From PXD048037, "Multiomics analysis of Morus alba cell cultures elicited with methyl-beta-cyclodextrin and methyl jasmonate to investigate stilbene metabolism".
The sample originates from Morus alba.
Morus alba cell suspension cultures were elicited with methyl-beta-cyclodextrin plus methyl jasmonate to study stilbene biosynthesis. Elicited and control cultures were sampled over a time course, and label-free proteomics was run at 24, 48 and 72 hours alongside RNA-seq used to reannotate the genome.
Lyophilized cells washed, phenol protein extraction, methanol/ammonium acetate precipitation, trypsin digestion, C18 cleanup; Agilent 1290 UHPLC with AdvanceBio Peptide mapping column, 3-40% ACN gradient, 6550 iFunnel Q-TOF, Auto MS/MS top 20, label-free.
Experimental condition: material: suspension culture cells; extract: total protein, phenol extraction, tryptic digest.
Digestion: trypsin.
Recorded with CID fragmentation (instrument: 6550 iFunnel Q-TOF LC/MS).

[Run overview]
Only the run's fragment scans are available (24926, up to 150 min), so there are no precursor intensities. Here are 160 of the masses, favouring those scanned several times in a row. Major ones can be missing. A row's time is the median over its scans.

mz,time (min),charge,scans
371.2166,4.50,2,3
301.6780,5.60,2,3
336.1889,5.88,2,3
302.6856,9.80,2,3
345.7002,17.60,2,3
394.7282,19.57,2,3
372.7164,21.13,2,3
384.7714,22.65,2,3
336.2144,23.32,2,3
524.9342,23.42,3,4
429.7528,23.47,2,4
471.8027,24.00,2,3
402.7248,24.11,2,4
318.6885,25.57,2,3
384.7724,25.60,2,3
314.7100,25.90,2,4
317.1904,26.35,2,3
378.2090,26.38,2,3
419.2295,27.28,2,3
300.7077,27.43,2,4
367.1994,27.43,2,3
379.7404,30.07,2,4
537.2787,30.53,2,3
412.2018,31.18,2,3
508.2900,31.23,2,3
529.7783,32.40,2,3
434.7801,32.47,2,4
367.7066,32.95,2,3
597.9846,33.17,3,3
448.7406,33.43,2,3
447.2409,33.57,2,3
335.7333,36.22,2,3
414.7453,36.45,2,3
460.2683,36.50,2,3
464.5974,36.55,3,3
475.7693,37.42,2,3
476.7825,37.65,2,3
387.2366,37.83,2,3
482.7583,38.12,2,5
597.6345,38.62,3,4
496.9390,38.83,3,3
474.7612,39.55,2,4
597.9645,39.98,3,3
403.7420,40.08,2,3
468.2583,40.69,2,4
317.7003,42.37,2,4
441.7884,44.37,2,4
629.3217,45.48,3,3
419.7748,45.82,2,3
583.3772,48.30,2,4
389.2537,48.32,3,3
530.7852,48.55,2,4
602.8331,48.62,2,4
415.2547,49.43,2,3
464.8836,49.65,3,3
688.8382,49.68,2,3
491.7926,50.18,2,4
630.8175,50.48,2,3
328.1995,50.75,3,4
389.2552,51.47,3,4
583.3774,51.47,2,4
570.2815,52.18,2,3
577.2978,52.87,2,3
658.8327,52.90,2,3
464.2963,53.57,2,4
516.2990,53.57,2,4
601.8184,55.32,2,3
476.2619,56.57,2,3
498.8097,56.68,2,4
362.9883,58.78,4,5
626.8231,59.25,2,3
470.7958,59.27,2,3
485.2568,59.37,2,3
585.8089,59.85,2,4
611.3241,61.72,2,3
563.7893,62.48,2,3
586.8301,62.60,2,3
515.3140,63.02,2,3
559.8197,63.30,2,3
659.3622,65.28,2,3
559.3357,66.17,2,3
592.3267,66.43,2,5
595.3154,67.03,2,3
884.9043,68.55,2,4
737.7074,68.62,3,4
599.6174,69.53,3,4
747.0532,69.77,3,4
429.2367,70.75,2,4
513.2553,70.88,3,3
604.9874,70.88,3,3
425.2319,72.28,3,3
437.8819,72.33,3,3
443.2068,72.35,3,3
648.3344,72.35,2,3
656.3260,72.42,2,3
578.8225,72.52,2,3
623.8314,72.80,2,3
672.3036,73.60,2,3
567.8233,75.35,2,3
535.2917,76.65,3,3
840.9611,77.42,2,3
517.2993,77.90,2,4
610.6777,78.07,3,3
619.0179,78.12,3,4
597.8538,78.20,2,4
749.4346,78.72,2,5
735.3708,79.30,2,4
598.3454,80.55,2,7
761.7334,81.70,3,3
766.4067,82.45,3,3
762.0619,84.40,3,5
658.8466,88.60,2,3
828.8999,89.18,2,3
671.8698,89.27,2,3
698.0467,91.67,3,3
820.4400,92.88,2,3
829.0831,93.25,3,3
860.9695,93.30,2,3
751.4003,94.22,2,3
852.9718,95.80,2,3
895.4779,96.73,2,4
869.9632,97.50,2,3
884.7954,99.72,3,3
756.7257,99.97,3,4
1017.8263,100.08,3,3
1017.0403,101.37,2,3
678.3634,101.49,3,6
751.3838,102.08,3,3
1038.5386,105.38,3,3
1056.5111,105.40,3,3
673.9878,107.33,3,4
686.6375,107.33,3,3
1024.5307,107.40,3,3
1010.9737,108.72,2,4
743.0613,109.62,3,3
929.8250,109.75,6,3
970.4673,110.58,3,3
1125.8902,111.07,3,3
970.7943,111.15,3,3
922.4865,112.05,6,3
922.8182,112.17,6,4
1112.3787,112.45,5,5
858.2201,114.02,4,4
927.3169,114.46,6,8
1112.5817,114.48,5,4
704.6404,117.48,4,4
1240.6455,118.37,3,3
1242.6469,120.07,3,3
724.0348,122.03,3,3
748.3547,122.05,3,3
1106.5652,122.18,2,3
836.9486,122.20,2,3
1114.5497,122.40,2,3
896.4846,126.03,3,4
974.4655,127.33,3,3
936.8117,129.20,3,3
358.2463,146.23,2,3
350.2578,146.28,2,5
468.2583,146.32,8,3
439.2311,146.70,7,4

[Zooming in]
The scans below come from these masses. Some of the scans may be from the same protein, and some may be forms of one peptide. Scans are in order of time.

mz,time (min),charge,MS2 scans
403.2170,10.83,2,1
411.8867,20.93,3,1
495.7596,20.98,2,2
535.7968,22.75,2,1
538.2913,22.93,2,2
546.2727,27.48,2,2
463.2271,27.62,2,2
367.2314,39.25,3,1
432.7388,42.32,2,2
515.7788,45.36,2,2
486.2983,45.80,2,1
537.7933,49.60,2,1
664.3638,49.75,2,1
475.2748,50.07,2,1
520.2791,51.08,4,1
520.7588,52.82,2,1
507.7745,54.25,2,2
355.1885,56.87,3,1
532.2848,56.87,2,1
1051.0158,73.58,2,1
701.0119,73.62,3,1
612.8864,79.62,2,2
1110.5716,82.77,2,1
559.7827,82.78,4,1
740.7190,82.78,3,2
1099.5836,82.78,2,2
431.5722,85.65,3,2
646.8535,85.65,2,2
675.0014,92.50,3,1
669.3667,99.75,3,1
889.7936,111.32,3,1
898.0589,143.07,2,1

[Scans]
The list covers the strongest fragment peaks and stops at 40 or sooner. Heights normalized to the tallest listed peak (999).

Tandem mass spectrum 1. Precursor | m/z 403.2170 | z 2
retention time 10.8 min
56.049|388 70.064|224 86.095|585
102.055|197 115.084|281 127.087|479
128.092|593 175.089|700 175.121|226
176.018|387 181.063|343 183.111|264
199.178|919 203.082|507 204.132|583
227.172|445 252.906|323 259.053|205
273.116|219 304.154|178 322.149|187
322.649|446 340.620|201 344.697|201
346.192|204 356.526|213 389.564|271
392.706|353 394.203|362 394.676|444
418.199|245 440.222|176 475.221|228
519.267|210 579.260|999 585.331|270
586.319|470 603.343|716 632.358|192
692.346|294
Peak labels: -
Proposed peptide: no confident match

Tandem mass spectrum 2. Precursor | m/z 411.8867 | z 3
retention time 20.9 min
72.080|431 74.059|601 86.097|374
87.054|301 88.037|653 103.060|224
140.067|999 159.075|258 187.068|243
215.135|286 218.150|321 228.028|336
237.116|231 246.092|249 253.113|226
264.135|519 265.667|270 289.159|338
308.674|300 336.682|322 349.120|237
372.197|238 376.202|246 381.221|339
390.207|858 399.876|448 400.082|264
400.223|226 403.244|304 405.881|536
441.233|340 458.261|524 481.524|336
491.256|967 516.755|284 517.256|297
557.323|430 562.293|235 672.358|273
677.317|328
Peak labels:
289.159: y2
390.207: y3
491.256: y4
562.293: y5
677.317: y6
458.261: b4
557.323: b5
672.358: b6
336.682: b6 2+
372.197: b7 2+
441.233: b4-NH3
405.881: prec-H2O 3+
159.075: int(DA-CO)
187.068: int(DA)
72.080: immonium V
74.059: immonium T
86.097: immonium L/I
87.054: immonium N
Proposed peptide: DKLTVDATTNR
Est. probability: 99%
Other possibilities: none
Protein: Inositol-1-monophosphatase (L484_004271, W9RJH3, Morus notabilis)

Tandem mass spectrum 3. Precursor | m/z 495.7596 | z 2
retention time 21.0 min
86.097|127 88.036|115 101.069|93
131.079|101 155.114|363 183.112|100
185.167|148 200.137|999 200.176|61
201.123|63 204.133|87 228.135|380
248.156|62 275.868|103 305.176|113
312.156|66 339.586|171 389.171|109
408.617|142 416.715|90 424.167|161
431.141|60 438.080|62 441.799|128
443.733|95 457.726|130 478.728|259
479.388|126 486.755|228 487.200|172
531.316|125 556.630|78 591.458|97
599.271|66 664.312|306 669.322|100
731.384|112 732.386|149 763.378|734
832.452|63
Peak labels:
204.133: y2
305.176: y3
664.312: y6
763.378: y7
228.135: b2
200.137: a2
486.755: prec-H2O 2+
183.112: int(VT-H2O)
201.123: int(VT)
86.097: immonium L/I
Proposed peptide: NIVTEETGK
Est. probability: 95%
Other possibilities: none
Protein: sucrose-phosphate phosphatase (L484_006443, W9SD97, Morus notabilis)

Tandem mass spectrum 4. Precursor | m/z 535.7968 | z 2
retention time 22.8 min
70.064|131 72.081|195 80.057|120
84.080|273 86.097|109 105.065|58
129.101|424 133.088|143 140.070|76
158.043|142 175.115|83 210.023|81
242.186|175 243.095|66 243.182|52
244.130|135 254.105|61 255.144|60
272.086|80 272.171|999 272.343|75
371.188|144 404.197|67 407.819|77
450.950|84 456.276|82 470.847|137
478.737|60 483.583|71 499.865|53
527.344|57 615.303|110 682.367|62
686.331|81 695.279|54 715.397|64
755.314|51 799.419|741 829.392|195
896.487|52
Peak labels:
272.171: y2
615.303: y5
829.392: y7
242.186: b2
456.276: b4
799.419: b7
896.487: b8
255.144: y2-NH3
244.130: int(KD)
70.064: immonium P
72.081: immonium V
84.080: immonium K-NH3
86.097: immonium L/I
Proposed peptide: IKDVVEDPR
Est. probability: 95%
Other possibilities: none
Protein: dihydrolipoyllysine-residue succinyltransferase (L484_011938, W9R4B7, Morus notabilis)

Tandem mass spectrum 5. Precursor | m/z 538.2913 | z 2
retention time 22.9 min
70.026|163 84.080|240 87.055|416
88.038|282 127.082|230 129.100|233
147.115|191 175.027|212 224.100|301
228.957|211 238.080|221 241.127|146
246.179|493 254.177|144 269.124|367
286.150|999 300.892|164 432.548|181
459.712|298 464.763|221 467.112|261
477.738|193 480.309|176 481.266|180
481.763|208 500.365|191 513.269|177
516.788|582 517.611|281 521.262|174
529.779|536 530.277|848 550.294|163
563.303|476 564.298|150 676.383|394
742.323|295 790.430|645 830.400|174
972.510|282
Peak labels:
147.115: y1
246.179: y2
563.303: y5
676.383: y6
790.430: y7
481.266: y8 2+
286.150: b2
513.269: b4
830.400: b7
269.124: b2-NH3
87.055: a1
529.779: prec-NH3 2+
84.080: immonium K-NH3
88.038: immonium D
481.763: y8 2+ M+1
Proposed peptide: NK[Carbamyl]NITTDVK
Est. probability: 85%
Other possibilities: none
Protein: Mitochondrial outer membrane protein porin of 36 kDa (L484_021090, W9R9M3, Morus notabilis)

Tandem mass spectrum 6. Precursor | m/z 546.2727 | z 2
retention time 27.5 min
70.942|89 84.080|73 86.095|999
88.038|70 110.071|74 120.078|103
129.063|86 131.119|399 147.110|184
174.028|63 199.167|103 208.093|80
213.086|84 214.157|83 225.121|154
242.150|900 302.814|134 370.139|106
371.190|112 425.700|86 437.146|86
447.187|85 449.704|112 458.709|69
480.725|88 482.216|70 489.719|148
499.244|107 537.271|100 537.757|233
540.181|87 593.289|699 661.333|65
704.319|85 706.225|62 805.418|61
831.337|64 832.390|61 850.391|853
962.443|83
Peak labels:
147.110: y1
593.289: y5
850.391: y7
425.700: y7 2+
489.719: y8 2+
242.150: b2
371.190: b3
499.244: b4
704.319: y6-NH3
832.390: y7-H2O
480.725: y8-H2O 2+
225.121: b2-NH3
482.216: b4-NH3
214.157: a2
537.271: prec-H2O 2+
537.757: prec-NH3 2+
447.187: int(PSFD)
84.080: immonium K-NH3
86.095: immonium L/I
88.038: immonium D
120.078: immonium F
Proposed peptide: LQEQPSFDK
Est. probability: 95%
Other possibilities: none
Protein: Translationally-controlled tumor protein homolog (L484_023512, W9RVE9, Morus notabilis)

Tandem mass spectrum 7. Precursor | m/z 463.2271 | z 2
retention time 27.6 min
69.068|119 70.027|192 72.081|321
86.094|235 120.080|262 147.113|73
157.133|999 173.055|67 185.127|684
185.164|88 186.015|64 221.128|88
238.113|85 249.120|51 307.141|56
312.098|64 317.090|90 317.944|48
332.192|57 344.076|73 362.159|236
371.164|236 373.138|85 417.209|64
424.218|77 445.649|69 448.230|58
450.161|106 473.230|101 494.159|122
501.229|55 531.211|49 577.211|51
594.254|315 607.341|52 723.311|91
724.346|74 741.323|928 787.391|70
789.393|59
Peak labels:
147.113: y1
307.141: y2
594.254: y5
741.323: y6
371.164: y6 2+
185.127: b2
332.192: b3
723.311: y6-H2O
362.159: y6-H2O 2+
157.133: a2
86.094: immonium L/I
120.080: immonium F
Proposed peptide: AIFTEGC[Carbamidomethyl]K
Est. probability: 90%
Other possibilities: none
Protein: Chaperonin CPN60-2 (L484_015157, W9SB24, Morus notabilis)

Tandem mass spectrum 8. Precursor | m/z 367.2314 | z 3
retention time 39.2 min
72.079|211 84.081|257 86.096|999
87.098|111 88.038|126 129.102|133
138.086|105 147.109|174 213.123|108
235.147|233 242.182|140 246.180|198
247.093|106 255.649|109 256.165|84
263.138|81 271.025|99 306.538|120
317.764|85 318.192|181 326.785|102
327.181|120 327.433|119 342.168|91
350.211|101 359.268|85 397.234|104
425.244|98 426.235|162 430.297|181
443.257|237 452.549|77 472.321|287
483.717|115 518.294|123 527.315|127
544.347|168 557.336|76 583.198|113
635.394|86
Peak labels:
147.109: y1
246.180: y2
359.268: y3
430.297: y4
544.347: y5
242.182: b2
443.257: b4
129.102: y1-H2O
527.315: y5-NH3
425.244: b4-H2O
426.235: b4-NH3
213.123: b4-H2O 2+
327.181: b6-NH3 2+
72.079: immonium V
84.081: immonium K-NH3
86.096: immonium L/I
87.098: immonium L/I M+1
Proposed peptide: KISNLNAIVK
Est. probability: 99%
Other possibilities: none
Protein: Chaperonin CPN60-2 (L484_015157, W9SB24, Morus notabilis)

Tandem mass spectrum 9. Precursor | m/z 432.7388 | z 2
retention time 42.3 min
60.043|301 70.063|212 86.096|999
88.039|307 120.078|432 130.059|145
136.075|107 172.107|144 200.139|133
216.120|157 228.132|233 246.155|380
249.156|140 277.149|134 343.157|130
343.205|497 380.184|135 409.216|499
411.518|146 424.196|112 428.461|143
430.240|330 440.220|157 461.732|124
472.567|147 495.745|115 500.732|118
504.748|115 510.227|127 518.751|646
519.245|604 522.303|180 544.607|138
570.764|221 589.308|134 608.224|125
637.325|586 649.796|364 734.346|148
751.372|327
Peak labels:
409.216: y3
522.303: y4
637.325: y5
751.372: y6
228.132: b2
343.157: b3
734.346: y6-NH3
200.139: a2
60.043: immonium S
86.096: immonium L/I
88.039: immonium D
120.078: immonium F
Proposed peptide: INDLFSR
Est. probability: 90%
Other possibilities: none
Protein: beta-glucosidase (L484_009351, W9RE06, Morus notabilis)

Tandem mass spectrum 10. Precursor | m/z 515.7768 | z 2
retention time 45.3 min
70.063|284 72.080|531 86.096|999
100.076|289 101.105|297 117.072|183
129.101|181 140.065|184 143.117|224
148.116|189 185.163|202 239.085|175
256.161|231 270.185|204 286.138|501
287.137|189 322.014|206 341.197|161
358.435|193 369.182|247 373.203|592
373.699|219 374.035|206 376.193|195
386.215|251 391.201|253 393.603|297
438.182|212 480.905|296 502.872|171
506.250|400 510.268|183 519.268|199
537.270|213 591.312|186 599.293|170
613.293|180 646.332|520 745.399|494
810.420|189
Peak labels:
386.215: y4
646.332: y6
745.399: y7
373.203: y7 2+
286.138: b3
70.063: immonium P
72.080: immonium V
86.096: immonium L/I
Proposed peptide: DGIVM[Oxidation]LGGPR
Est. probability: 85%
Other possibilities: none
Protein: Peroxidase (L484_024421, W9SLL6, Morus notabilis)

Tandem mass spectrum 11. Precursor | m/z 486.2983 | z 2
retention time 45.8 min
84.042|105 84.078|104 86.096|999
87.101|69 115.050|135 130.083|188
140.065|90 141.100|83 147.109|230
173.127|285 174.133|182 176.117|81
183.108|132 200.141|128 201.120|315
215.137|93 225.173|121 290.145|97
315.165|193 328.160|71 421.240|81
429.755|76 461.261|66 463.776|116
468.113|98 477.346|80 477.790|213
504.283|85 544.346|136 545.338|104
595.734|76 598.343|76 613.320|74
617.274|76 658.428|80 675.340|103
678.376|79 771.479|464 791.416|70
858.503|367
Peak labels:
544.346: y5
771.479: y7
858.503: y8
429.755: y8 2+
201.120: b2
315.165: b3
613.320: b6
421.240: y8-NH3 2+
173.127: a2
477.790: prec-NH3 2+
86.096: immonium L/I
Proposed peptide: ISNLNAIVK
Est. probability: 99%
Other possibilities: none
Protein: Chaperonin CPN60-2 (L484_015157, W9SB24, Morus notabilis)

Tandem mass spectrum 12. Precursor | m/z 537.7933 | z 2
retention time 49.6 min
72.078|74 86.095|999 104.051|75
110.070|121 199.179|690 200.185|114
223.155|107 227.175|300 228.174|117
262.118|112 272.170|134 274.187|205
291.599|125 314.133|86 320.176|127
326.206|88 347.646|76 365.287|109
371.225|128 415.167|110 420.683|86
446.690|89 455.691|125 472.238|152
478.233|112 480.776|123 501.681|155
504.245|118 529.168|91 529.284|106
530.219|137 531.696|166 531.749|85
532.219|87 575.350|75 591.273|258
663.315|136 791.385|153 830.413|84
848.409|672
Peak labels:
274.187: y2
504.245: y4
591.273: y5
791.385: y7
848.409: y8
227.175: b2
371.225: b4
830.413: y8-H2O
472.238: y9-H2O 2+
199.179: a2
529.284: prec-NH3 2+
86.095: immonium L/I
200.185: a2 M+1
Proposed peptide: LLGSLSDDVR
Est. probability: 75%
Other possibilities: none

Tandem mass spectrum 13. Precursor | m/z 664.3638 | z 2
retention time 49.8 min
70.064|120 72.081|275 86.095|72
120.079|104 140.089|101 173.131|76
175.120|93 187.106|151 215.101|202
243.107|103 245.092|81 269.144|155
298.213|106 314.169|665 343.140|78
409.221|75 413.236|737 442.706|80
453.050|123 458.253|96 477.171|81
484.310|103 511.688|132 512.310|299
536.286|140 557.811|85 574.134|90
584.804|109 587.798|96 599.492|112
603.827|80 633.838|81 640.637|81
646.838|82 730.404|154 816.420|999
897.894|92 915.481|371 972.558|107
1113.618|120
Peak labels:
175.120: y1
816.420: y8
915.481: y9
458.253: y9 2+
1113.618: y11
215.101: b2
314.169: b3
413.236: b4
512.310: b5
187.106: a2
484.310: a5
298.213: int(VVV)
70.064: immonium P
72.081: immonium V
Proposed peptide: DVVVVPETGVSAR
Est. probability: 90%
Other possibilities: none
Protein: Putative carboxylesterase 2 (L484_003376, W9QXL6, Morus notabilis)

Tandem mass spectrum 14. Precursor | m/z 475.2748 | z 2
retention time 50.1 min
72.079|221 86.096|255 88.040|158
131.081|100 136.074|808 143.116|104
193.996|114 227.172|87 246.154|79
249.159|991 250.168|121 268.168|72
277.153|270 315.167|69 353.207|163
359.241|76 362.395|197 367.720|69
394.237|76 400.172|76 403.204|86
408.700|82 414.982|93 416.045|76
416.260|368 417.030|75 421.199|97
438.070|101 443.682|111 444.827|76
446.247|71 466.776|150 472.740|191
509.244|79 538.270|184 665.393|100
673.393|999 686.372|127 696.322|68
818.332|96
Peak labels:
246.154: y2
359.241: y3
416.260: y4
673.393: y7
277.153: b2
421.199: b4
686.372: b7-H2O
249.159: a2
315.167: int(SGLG)
86.096: immonium L/I
136.074: immonium Y
Proposed peptide: YLSGLGIAR
Est. probability: 95%
Other possibilities: none
Protein: Hypersensitive-induced response protein 1 (L484_001032, W9S324, Morus notabilis)

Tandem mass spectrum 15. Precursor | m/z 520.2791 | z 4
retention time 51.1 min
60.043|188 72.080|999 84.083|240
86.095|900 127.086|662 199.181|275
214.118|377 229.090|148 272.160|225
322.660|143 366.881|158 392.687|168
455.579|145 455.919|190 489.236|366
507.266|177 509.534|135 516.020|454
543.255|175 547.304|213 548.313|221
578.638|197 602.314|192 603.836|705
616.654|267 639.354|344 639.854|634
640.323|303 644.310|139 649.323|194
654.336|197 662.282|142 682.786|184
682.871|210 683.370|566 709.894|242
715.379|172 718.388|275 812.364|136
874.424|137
Peak labels:
715.379: y5
547.304: y8 2+
603.836: y9 2+
639.354: y10 2+
682.871: y11 2+
455.579: y11 3+
718.388: y12 2+
214.118: b2
392.687: b8-NH3 2+
516.020: prec-NH3 4+
229.090: int(NN)
272.160: int(SAL)
60.043: immonium S
72.080: immonium V
86.095: immonium L/I
Proposed peptide: VNNSGK[Carbamyl]ASALIQHEWRPK
Est. probability: 40%
Other possibilities: none
Protein: Mitochondrial outer membrane protein porin of 36 kDa (L484_021090, W9R9M3, Morus notabilis), if the peptide is right

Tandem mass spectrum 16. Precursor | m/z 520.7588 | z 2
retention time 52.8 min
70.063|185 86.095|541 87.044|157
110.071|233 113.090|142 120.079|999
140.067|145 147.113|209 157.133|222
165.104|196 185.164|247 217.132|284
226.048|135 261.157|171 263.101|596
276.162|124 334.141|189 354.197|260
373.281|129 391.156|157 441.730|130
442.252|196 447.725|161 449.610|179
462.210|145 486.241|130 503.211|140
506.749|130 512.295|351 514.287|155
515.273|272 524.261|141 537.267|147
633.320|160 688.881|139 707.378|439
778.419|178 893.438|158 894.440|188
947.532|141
Peak labels:
276.162: y2
537.267: y4
707.378: y6
354.197: y6 2+
778.419: y7
893.438: y8
263.101: b2
334.141: b3
391.156: b4
633.320: y5-NH3
486.241: b5-H2O
86.095: immonium L/I
120.079: immonium F
Proposed peptide: FN[Deamidated]AGLNFTR
Est. probability: 95%
Other possibilities: none
Protein: Mitochondrial outer membrane protein porin of 36 kDa (L484_021090, W9R9M3, Morus notabilis)

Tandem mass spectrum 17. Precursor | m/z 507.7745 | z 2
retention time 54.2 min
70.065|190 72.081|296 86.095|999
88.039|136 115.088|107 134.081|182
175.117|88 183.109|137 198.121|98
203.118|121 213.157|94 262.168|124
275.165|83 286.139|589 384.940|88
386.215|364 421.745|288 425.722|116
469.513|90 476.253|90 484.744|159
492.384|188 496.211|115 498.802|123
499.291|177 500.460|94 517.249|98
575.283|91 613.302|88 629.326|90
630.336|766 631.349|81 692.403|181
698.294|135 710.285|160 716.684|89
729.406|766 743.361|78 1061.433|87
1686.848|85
Against scan 10, the neutral mass is about 16.00 Da lighter. Recurring here: scan 10's b3 and y4. Moved by the same mass: that scan's y6 to 630.336, y7 to 729.406.
Peak labels:
175.117: y1
386.215: y4
499.291: y5
630.336: y6
729.406: y7
421.745: y8 2+
286.139: b3
629.326: b6
743.361: b8
613.302: y6-NH3
88.039: a1
213.157: int(IV)
70.065: immonium P
72.081: immonium V
86.095: immonium L/I
Proposed peptide: DGIVMLGGPR
Est. probability: 99%
Other possibilities: none
Protein: Peroxidase (L484_024421, W9SLL6, Morus notabilis)

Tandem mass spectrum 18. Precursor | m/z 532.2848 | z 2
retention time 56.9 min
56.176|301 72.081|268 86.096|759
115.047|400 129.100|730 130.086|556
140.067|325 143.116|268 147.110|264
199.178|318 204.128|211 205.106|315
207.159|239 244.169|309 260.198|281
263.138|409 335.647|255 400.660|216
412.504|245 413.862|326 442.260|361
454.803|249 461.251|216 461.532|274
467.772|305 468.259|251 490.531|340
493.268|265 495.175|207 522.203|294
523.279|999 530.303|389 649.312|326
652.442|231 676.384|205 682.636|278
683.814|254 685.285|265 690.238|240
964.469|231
Peak labels:
147.110: y1
530.303: y4
130.086: y1-NH3
523.279: prec-H2O 2+
72.081: immonium V
86.096: immonium L/I
Proposed peptide: ESGFLHFVK
Est. probability: 90%
Other possibilities: none
Protein: diaminopimelate epimerase (L484_008907, W9REY5, Morus notabilis)

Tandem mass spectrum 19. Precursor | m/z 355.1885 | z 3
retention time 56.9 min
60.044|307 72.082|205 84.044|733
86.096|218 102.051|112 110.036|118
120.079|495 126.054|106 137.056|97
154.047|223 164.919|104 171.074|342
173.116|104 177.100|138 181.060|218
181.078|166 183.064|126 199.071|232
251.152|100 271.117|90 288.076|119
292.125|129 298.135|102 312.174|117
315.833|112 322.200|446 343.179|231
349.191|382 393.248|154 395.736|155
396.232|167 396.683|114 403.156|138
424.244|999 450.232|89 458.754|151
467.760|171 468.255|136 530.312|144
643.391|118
Peak labels:
393.248: y3
530.312: y4
643.391: y5
322.200: y5 2+
395.736: y6 2+
424.244: y7 2+
467.760: y8 2+
312.174: y8 3+
458.754: y8-H2O 2+
199.071: b2-H2O
403.156: b4-H2O
450.232: b8-H2O 2+
349.191: prec-H2O 3+
251.152: int(LH)
60.044: immonium S
72.082: immonium V
84.044: immonium E-H2O
86.096: immonium L/I
120.079: immonium F
Proposed peptide: ESGFLHFVK
Est. probability: 99%
Other possibilities: none
Protein: diaminopimelate epimerase (L484_008907, W9REY5, Morus notabilis)

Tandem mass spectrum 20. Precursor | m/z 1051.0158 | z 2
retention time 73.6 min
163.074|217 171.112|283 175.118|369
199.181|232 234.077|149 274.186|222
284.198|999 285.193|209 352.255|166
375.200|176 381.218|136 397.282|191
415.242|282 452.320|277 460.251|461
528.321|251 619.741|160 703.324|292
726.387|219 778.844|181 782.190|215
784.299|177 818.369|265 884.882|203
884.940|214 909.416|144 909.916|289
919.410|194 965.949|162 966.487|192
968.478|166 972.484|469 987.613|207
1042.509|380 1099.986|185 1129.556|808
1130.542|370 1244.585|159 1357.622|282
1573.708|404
Peak labels:
175.118: y1
274.186: y2
460.251: y4
703.324: y6
818.369: y7
919.410: y8
1129.556: y10
1357.622: y12
1573.708: y14
909.416: y16 2+
965.949: y17 2+
171.112: b2
284.198: b3
397.282: b4
528.321: b5
972.484: b9
778.844: y14-NH3 2+
726.387: b7-H2O
1042.509: prec-NH3 2+
909.916: y16 2+ M+1
Proposed peptide: AVLLMSENNPLTDDQGEVR
Est. probability: 99%
Other possibilities: none
Protein: Peroxidase (L484_024421, W9SLL6, Morus notabilis)

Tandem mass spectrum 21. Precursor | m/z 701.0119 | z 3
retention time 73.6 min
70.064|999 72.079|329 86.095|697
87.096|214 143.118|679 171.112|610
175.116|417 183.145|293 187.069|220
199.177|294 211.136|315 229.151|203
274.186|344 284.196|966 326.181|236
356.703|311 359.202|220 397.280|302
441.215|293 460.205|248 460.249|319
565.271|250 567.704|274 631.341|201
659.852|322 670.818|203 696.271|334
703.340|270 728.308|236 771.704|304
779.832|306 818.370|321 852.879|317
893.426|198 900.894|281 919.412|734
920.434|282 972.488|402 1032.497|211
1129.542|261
Same neutral mass as scan 20, in a different charge state and at about the same time. Shared peaks include scan 20's b9, y1, y2, y4, y6, y7, y8 and y10.
Peak labels:
175.116: y1
274.186: y2
460.249: y4
703.340: y6
818.370: y7
919.412: y8
460.205: y8 2+
1032.497: y9
1129.542: y10
565.271: y10 2+
852.879: y15 2+
171.112: b2
284.196: b3
397.280: b4
972.488: b9
670.818: y12-NH3 2+
900.894: y16-NH3 2+
143.118: a2
187.069: int(GE)
70.064: immonium P
72.079: immonium V
86.095: immonium L/I
Proposed peptide: AVLLMSENNPLTDDQGEVR
Est. probability: 99%
Other possibilities: none
Protein: Peroxidase (L484_024421, W9SLL6, Morus notabilis)

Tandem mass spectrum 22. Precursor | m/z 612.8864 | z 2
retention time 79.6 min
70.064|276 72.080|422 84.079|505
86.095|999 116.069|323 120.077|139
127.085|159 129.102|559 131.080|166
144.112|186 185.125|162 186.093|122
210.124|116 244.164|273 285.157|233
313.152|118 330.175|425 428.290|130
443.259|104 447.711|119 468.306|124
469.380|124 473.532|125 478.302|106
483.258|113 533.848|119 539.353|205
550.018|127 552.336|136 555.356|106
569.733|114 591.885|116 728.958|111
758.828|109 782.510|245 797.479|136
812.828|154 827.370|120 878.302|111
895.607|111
Peak labels:
116.069: y1
244.164: y2
428.290: y4
782.510: y8
895.607: y9
533.848: y10 2+
330.175: b3
443.259: b4
797.479: b8
555.356: b11 2+
313.152: b3-NH3
483.258: b5-NH3
131.080: a2
185.125: int(LA)
70.064: immonium P
86.095: immonium L/I
Proposed peptide: SAK[Carbamyl]IGLALALKP
Est. probability: 40%
Other possibilities: none
Protein: Mitochondrial outer membrane protein porin of 36 kDa (L484_021090, W9R9M3, Morus notabilis), if the peptide is right

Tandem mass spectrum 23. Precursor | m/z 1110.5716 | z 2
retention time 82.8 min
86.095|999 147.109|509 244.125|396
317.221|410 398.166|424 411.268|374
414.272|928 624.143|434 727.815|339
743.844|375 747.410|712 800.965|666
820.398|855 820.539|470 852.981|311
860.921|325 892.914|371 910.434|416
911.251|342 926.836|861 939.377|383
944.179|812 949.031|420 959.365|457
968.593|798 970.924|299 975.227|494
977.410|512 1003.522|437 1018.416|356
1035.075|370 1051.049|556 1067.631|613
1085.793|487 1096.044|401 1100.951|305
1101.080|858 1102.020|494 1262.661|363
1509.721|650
Peak labels:
317.221: y3
414.272: y4
1262.661: y12
1003.522: y19 2+
1509.721: b14
86.095: immonium L/I
Proposed peptide: VDTNSNLLTTITVDEPAPGLK plus a sodium ion in place of a proton (+21.982 Da), site not determined
Est. probability: 35%
Other possibilities: none
Protein: Mitochondrial outer membrane protein porin of 36 kDa (L484_021090, W9R9M3, Morus notabilis), if the peptide is right

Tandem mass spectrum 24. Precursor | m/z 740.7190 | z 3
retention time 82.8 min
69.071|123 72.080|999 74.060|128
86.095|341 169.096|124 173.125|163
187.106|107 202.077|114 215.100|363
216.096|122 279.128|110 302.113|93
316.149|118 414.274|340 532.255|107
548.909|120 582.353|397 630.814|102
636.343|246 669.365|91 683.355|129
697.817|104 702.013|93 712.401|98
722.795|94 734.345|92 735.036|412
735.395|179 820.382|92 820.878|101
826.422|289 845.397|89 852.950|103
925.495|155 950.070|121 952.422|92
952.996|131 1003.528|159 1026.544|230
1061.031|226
Peak labels: -
Proposed peptide: not identified

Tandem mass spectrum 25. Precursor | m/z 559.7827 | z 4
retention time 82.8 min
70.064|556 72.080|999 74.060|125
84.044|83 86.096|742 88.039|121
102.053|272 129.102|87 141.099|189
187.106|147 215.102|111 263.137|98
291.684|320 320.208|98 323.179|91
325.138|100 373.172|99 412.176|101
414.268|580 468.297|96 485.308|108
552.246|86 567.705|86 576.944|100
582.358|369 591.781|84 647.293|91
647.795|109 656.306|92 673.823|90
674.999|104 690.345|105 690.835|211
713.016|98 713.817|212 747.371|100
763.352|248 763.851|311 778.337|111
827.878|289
Peak labels:
74.060: y1 2+
414.268: y4
485.308: y5
582.358: y6
291.684: y6 2+
690.345: y13 2+
215.102: b2
129.102: y1-H2O
187.106: a2
70.064: immonium P
72.080: immonium V
86.096: immonium L/I
88.039: immonium D
Proposed peptide: VDTNSNLLTTITVDEPAPGLK plus a potassium ion in place of a proton (+37.956 Da), site not determined
Est. probability: 40%
Other possibilities: none
Protein: Mitochondrial outer membrane protein porin of 36 kDa (L484_021090, W9R9M3, Morus notabilis), if the peptide is right

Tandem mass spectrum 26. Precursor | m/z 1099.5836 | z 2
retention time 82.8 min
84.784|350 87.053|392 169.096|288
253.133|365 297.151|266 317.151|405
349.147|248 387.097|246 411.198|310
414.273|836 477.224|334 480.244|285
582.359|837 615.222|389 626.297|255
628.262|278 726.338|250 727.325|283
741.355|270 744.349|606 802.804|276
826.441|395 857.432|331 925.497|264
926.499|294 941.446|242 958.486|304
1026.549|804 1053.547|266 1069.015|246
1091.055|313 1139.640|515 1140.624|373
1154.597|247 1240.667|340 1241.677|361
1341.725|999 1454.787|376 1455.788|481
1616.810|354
Peak labels:
414.273: y4
582.359: y6
826.441: y8
925.497: y9
1026.549: y10
1139.640: y11
1240.667: y12
1341.725: y13
1454.787: y14
744.349: b7
857.432: b8
958.486: b9
1616.810: b15
726.338: b7-H2O
727.325: b7-NH3
941.446: b9-NH3
1154.597: b11-H2O
1091.055: prec-NH3 2+
169.096: int(PA)
926.499: y9 M+1
1241.677: y12 M+1
1455.788: y14 M+1
Proposed peptide: VDTNSNLLTTITVDEPAPGLK
Est. probability: 90%
Other possibilities: none
Protein: Mitochondrial outer membrane protein porin of 36 kDa (L484_021090, W9R9M3, Morus notabilis)

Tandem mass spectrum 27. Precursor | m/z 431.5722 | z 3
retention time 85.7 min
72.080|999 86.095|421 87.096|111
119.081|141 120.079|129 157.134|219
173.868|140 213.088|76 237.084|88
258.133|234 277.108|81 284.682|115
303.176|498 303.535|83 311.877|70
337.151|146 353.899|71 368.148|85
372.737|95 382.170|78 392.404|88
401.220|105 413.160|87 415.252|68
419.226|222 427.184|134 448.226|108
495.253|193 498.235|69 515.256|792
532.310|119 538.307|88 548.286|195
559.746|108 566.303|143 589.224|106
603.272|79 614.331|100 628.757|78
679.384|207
Peak labels:
303.176: y2
515.256: y4
258.133: y4 2+
614.331: y5
419.226: b4
566.303: b5
679.384: b6
498.235: y4-NH3
401.220: b4-H2O
548.286: b5-H2O
157.134: a2
538.307: a5
213.088: int(PD)
72.080: immonium V
86.095: immonium L/I
120.079: immonium F
Proposed peptide: AIFSFIVPDQR
Est. probability: 99%
Other possibilities: none
Protein: Mitochondrial outer membrane protein porin of 36 kDa (L484_021090, W9R9M3, Morus notabilis)

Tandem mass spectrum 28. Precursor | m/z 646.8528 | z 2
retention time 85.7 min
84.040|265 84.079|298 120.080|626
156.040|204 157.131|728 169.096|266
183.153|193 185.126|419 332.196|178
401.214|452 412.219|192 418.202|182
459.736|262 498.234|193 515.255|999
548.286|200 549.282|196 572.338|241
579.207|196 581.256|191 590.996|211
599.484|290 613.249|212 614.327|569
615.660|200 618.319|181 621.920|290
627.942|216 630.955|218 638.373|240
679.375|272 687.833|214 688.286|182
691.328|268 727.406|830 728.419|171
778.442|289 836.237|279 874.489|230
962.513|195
The same neutral mass as scan 27, in a different charge state and at about the same time. Shared peaks include that scan's b6, y4 and y5.
Peak labels:
418.202: y3
515.255: y4
614.327: y5
727.406: y6
874.489: y7
185.126: b2
332.196: b3
679.375: b6
778.442: b7
498.234: y4-NH3
401.214: b4-H2O
548.286: b5-H2O
157.131: a2
120.080: immonium F
Proposed peptide: AIFSFIVPDQR
Est. probability: 99%
Other possibilities: none
Protein: Mitochondrial outer membrane protein porin of 36 kDa (L484_021090, W9R9M3, Morus notabilis)

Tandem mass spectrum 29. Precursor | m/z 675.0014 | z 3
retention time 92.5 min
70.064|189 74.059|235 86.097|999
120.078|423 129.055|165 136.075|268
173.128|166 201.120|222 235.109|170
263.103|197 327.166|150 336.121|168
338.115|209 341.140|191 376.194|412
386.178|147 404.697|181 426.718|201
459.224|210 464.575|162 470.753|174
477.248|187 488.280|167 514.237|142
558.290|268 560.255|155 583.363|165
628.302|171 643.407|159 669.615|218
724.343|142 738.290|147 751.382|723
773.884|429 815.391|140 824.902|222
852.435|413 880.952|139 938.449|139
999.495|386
Peak labels:
751.382: y7
852.435: y8
426.718: y8 2+
999.495: y9
724.343: y13 2+
773.884: y14 2+
880.952: y16 2+
938.449: y17 2+
263.103: b2
376.194: b3
815.391: y15-H2O 2+
459.224: b4-H2O
558.290: b5-H2O
235.109: a2
327.166: int(TPAG)
70.064: immonium P
74.059: immonium T
86.097: immonium L/I
120.078: immonium F
136.075: immonium Y
Proposed peptide: FDLTVGDYLFTPAGDVHR
Est. probability: 90%
Other possibilities: none
Protein: DNA-damage-repair/toleration protein (L484_006170, W9QKH1, Morus notabilis)

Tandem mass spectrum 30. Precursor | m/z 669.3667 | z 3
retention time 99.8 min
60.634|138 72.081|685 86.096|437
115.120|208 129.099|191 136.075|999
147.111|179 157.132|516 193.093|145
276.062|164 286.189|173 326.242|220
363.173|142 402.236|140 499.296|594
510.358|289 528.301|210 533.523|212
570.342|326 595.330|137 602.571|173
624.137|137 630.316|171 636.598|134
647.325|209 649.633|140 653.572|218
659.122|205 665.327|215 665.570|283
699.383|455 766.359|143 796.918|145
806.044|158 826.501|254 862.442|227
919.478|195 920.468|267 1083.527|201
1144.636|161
Peak labels:
499.296: y4
570.342: y5
699.383: y6
862.442: y7
919.478: y8
510.358: b5
157.132: a2
72.081: immonium V
86.096: immonium L/I
136.075: immonium Y
Proposed peptide: LAVLLISDVYGYEAPNLR
Est. probability: 90%
Other possibilities: none
Protein: Dienelactone hydrolase domain-containing protein (L484_010046, W9RU12, Morus notabilis)

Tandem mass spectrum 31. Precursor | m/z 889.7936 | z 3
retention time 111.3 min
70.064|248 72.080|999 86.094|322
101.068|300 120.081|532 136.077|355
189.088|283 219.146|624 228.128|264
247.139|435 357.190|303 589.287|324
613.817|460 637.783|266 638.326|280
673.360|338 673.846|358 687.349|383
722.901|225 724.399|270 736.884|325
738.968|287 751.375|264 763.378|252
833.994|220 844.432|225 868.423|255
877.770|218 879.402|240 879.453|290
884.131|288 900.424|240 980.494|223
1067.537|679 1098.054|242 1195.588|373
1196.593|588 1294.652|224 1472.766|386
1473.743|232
Peak labels:
879.453: y8
980.494: y9
1067.537: y10
1195.588: y11
1294.652: y12
247.139: b2
613.817: b10 2+
687.349: b11 2+
1472.766: b12
736.884: b12 2+
844.432: b14 2+
589.287: y11-H2O 2+
219.146: a2
189.088: int(ST)
70.064: immonium P
72.080: immonium V
86.094: immonium L/I
120.081: immonium F
136.077: immonium Y
Proposed peptide: VFVQPHYLQNFVQSTFNALSGE[Methyl]K
Est. probability: 35%
Other possibilities: none
Protein: phosphoglucomutase (alpha-D-glucose-1,6-bisphosphate-dependent) (L484_011993, W9RGV2, Morus notabilis), if the peptide is right

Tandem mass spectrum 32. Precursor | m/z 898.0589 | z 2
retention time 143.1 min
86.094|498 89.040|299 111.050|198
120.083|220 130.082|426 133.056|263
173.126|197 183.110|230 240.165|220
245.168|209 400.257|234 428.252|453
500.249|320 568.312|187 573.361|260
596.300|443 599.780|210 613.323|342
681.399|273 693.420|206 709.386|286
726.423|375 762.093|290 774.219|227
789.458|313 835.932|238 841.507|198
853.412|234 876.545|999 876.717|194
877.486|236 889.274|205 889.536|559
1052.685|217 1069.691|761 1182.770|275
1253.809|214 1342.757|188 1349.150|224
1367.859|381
Peak labels:
1069.691: y9
1182.770: y10
1253.809: y11
1367.859: y12
841.507: y15 2+
428.252: b4
613.323: b6
726.423: b7
1052.685: y9-NH3
183.110: b2-H2O
596.300: b6-NH3
709.386: b7-NH3
173.126: a2
889.536: prec-NH3 2+
86.094: immonium L/I
Proposed peptide: ISNLNAIVKILELALK[Carbamyl]
Est. probability: 30%
Other possibilities: ISNLNAIVK[Carbamyl]ILELALK - 10%
Protein: Chaperonin CPN60-2 (L484_015157, W9SB24, Morus notabilis), if the peptide is right

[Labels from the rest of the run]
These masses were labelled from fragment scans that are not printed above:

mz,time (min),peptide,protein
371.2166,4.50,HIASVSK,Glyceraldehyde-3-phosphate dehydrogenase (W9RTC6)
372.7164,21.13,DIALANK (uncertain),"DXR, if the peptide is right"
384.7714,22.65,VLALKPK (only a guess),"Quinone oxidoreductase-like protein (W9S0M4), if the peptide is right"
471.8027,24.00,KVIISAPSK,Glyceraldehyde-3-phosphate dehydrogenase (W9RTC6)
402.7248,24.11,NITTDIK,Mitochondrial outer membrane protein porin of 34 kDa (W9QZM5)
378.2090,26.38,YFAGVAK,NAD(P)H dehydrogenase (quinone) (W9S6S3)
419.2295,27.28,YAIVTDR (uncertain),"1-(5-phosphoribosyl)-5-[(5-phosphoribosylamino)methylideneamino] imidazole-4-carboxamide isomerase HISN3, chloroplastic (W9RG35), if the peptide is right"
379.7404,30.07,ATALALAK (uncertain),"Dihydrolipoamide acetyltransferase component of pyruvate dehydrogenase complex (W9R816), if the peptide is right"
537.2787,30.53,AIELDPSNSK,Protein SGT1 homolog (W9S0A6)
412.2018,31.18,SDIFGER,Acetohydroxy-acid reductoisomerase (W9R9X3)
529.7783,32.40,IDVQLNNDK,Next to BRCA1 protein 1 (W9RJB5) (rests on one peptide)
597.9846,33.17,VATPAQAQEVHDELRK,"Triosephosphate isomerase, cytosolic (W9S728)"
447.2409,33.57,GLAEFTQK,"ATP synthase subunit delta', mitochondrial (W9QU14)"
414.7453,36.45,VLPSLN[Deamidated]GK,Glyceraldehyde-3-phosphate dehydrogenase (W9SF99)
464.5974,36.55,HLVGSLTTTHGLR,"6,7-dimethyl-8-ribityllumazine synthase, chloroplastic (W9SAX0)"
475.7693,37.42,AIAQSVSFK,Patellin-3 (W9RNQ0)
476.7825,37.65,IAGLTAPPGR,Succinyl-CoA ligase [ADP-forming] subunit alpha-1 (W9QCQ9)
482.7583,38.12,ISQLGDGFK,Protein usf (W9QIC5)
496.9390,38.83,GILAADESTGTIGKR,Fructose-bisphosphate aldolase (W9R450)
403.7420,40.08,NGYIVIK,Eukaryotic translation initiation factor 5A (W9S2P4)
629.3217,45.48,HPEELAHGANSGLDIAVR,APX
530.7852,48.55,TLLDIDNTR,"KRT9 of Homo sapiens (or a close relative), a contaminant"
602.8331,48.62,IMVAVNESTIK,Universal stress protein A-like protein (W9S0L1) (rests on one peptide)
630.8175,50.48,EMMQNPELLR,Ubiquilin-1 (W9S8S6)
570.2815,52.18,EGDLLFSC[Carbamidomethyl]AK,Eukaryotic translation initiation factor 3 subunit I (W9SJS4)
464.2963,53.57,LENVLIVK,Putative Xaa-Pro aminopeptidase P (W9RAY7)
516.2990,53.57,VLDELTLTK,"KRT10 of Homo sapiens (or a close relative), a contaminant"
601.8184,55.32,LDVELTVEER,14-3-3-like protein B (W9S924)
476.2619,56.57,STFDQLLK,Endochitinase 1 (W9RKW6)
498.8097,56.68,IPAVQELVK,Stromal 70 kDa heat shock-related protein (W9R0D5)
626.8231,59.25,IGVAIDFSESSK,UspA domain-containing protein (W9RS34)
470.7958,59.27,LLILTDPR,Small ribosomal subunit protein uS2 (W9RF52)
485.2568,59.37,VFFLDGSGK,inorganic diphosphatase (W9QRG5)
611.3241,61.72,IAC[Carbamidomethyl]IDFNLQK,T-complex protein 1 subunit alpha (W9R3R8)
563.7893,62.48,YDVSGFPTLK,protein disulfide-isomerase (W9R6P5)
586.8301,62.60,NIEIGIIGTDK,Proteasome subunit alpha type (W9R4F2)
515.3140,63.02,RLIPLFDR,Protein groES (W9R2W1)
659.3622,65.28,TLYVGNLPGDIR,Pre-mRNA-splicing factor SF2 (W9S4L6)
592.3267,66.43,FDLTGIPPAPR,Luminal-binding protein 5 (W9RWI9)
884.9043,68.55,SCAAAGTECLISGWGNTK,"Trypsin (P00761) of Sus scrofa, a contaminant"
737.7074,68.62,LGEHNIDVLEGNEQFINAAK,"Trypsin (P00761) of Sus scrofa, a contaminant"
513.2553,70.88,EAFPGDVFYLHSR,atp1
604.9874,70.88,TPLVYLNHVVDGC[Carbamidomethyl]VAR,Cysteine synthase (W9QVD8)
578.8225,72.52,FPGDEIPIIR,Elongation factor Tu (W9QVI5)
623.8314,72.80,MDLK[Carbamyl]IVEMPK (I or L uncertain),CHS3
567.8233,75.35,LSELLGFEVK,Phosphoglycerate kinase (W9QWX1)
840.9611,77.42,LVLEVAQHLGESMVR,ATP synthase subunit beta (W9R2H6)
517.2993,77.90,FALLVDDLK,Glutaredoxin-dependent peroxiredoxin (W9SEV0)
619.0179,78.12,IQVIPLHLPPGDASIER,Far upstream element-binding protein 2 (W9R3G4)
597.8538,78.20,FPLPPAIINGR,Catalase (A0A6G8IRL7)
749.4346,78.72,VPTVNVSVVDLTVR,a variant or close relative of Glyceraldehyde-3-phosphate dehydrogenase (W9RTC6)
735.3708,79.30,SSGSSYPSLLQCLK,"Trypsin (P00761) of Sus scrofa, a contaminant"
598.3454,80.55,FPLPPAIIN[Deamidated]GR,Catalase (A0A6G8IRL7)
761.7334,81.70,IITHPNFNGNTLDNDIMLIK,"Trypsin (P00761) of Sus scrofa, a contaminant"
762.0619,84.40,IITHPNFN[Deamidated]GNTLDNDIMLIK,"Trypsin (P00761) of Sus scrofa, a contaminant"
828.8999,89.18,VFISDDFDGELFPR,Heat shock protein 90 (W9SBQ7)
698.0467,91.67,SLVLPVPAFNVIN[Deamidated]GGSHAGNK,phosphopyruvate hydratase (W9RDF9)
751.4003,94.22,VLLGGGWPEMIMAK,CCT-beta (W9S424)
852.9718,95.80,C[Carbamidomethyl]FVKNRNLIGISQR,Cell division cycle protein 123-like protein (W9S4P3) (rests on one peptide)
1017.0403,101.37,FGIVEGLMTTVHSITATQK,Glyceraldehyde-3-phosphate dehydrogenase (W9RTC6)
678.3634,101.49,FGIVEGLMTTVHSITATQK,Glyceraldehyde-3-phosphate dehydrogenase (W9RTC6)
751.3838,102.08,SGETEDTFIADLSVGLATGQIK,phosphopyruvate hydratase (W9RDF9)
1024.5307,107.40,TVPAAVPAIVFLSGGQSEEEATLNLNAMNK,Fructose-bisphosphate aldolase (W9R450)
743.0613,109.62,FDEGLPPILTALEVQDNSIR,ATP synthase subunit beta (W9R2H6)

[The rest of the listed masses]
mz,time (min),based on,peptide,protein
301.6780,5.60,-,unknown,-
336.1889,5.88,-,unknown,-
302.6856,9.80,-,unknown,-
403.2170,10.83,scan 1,unknown,-
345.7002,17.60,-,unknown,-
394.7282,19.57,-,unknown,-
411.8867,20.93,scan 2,DKLTVDATTNR,Inositol-1-monophosphatase (W9RJH3)
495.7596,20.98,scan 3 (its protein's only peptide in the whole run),NIVTEETGK,sucrose-phosphate phosphatase (W9SD97) (rests on one peptide)
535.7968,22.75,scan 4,IKDVVEDPR,dihydrolipoyllysine-residue succinyltransferase (W9R4B7)
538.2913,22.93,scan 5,NK[Carbamyl]NITTDVK,Mitochondrial outer membrane protein porin of 36 kDa (W9R9M3)
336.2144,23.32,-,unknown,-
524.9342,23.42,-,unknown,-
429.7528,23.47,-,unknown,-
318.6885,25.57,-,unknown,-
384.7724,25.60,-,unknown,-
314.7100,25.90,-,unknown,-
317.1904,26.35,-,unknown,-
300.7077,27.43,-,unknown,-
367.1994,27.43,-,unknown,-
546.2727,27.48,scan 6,LQEQPSFDK,Translationally-controlled tumor protein homolog (W9RVE9)
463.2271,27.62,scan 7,AIFTEGC[Carbamidomethyl]K,Chaperonin CPN60-2 (W9SB24)
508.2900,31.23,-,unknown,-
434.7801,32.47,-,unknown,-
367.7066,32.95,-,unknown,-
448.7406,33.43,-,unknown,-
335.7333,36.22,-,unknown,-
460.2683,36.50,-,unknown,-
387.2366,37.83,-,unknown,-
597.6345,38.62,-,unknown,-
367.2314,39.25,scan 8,KISNLNAIVK,Chaperonin CPN60-2 (W9SB24)
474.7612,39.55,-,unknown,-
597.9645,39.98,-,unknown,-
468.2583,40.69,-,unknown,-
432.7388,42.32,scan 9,INDLFSR,beta-glucosidase (W9RE06)
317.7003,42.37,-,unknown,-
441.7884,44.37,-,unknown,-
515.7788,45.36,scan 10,DGIVM[Oxidation]LGGPR,Peroxidase (W9SLL6)
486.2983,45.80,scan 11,ISNLNAIVK,Chaperonin CPN60-2 (W9SB24)
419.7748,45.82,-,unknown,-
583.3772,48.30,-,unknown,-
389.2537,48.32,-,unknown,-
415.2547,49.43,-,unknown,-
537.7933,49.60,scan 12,LLGSLSDDVR (uncertain),-
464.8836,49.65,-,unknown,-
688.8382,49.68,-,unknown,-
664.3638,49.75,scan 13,DVVVVPETGVSAR,Putative carboxylesterase 2 (W9QXL6)
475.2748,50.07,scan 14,YLSGLGIAR,Hypersensitive-induced response protein 1 (W9S324)
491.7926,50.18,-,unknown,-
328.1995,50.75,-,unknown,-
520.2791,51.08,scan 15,VNNSGK[Carbamyl]ASALIQHEWRPK (only a guess),"Mitochondrial outer membrane protein porin of 36 kDa (W9R9M3), if the peptide is right"
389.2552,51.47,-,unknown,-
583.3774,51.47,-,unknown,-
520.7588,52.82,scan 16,FN[Deamidated]AGLNFTR,Mitochondrial outer membrane protein porin of 36 kDa (W9R9M3)
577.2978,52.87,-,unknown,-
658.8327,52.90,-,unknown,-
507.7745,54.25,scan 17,DGIVMLGGPR,Peroxidase (W9SLL6)
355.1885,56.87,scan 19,ESGFLHFVK,diaminopimelate epimerase (W9REY5)
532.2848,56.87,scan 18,ESGFLHFVK,diaminopimelate epimerase (W9REY5)
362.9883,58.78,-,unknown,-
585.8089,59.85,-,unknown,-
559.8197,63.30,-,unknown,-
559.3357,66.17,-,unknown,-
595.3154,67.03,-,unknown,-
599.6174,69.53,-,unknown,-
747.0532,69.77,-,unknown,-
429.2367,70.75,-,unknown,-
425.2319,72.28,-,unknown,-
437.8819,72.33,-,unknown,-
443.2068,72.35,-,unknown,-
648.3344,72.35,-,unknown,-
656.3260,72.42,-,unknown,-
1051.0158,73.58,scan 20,AVLLMSENNPLTDDQGEVR,Peroxidase (W9SLL6)
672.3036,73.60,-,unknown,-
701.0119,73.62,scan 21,AVLLMSENNPLTDDQGEVR,Peroxidase (W9SLL6)
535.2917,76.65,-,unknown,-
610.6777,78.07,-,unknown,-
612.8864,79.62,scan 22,SAK[Carbamyl]IGLALALKP (only a guess),"Mitochondrial outer membrane protein porin of 36 kDa (W9R9M3), if the peptide is right"
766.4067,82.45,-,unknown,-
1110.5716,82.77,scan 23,"VDTNSNLLTTITVDEPAPGLK and a sodium ion in place of a proton (+21.982 Da), position not fixed by the fragments (only a guess)","Mitochondrial outer membrane protein porin of 36 kDa (W9R9M3), if the peptide is right"
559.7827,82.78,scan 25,"VDTNSNLLTTITVDEPAPGLK plus a potassium ion in place of a proton (+37.956 Da), site not determined (only a guess)","Mitochondrial outer membrane protein porin of 36 kDa (W9R9M3), if the peptide is right"
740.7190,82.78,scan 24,unknown,-
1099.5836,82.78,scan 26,VDTNSNLLTTITVDEPAPGLK,Mitochondrial outer membrane protein porin of 36 kDa (W9R9M3)
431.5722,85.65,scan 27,AIFSFIVPDQR,Mitochondrial outer membrane protein porin of 36 kDa (W9R9M3)
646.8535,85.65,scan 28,AIFSFIVPDQR,Mitochondrial outer membrane protein porin of 36 kDa (W9R9M3)
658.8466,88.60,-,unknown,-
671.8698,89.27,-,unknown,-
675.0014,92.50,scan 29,FDLTVGDYLFTPAGDVHR,DNA-damage-repair/toleration protein (W9QKH1)
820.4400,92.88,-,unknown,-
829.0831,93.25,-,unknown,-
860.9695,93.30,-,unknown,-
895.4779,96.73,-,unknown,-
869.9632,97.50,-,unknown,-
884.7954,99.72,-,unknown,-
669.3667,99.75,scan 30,LAVLLISDVYGYEAPNLR,Dienelactone hydrolase domain-containing protein (W9RU12)
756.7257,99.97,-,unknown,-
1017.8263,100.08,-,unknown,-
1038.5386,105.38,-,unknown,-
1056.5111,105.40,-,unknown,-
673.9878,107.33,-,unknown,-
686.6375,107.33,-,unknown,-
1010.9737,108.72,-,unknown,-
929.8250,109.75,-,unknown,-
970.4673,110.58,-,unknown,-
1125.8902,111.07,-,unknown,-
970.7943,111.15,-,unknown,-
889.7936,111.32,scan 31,VFVQPHYLQNFVQSTFNALSGE[Methyl]K (only a guess),"phosphoglucomutase (alpha-D-glucose-1,6-bisphosphate-dependent) (W9RGV2), if the peptide is right"
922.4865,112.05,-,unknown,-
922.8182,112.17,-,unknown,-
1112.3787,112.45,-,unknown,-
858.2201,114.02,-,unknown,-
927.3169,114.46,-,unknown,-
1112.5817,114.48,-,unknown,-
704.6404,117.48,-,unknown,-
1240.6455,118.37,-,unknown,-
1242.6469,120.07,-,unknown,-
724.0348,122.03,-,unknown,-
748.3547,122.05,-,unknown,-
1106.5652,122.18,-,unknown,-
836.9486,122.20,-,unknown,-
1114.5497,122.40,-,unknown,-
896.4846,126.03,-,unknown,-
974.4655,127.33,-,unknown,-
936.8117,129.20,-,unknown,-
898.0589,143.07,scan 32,ISNLNAIVKILELALK[Carbamyl] (only a guess),"Chaperonin CPN60-2 (W9SB24), if the peptide is right"
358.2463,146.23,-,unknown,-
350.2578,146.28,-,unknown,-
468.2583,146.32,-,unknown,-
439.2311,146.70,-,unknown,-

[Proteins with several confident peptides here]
- Scans 5, 16, 26, 27 and 28: 4 peptides of Mitochondrial outer membrane protein porin of 36 kDa (L484_021090, W9R9M3, Morus notabilis). These scans cover residues 62-102 and 158-166 of its 276 residues. Scans 15, 22, 23 and 25 may belong here too.
- Scans 7, 8 and 11: 3 peptides of Chaperonin CPN60-2 (L484_015157, W9SB24, Morus notabilis). These scans cover residues 129-136 and 257-266 of its 574 residues. Scan 32 may belong here too.
- Scans 10, 17, 20 and 21: 2 peptides of Peroxidase (L484_024421, W9SLL6, Morus notabilis). These scans cover residues 135-144 and 302-320 of its 327 residues.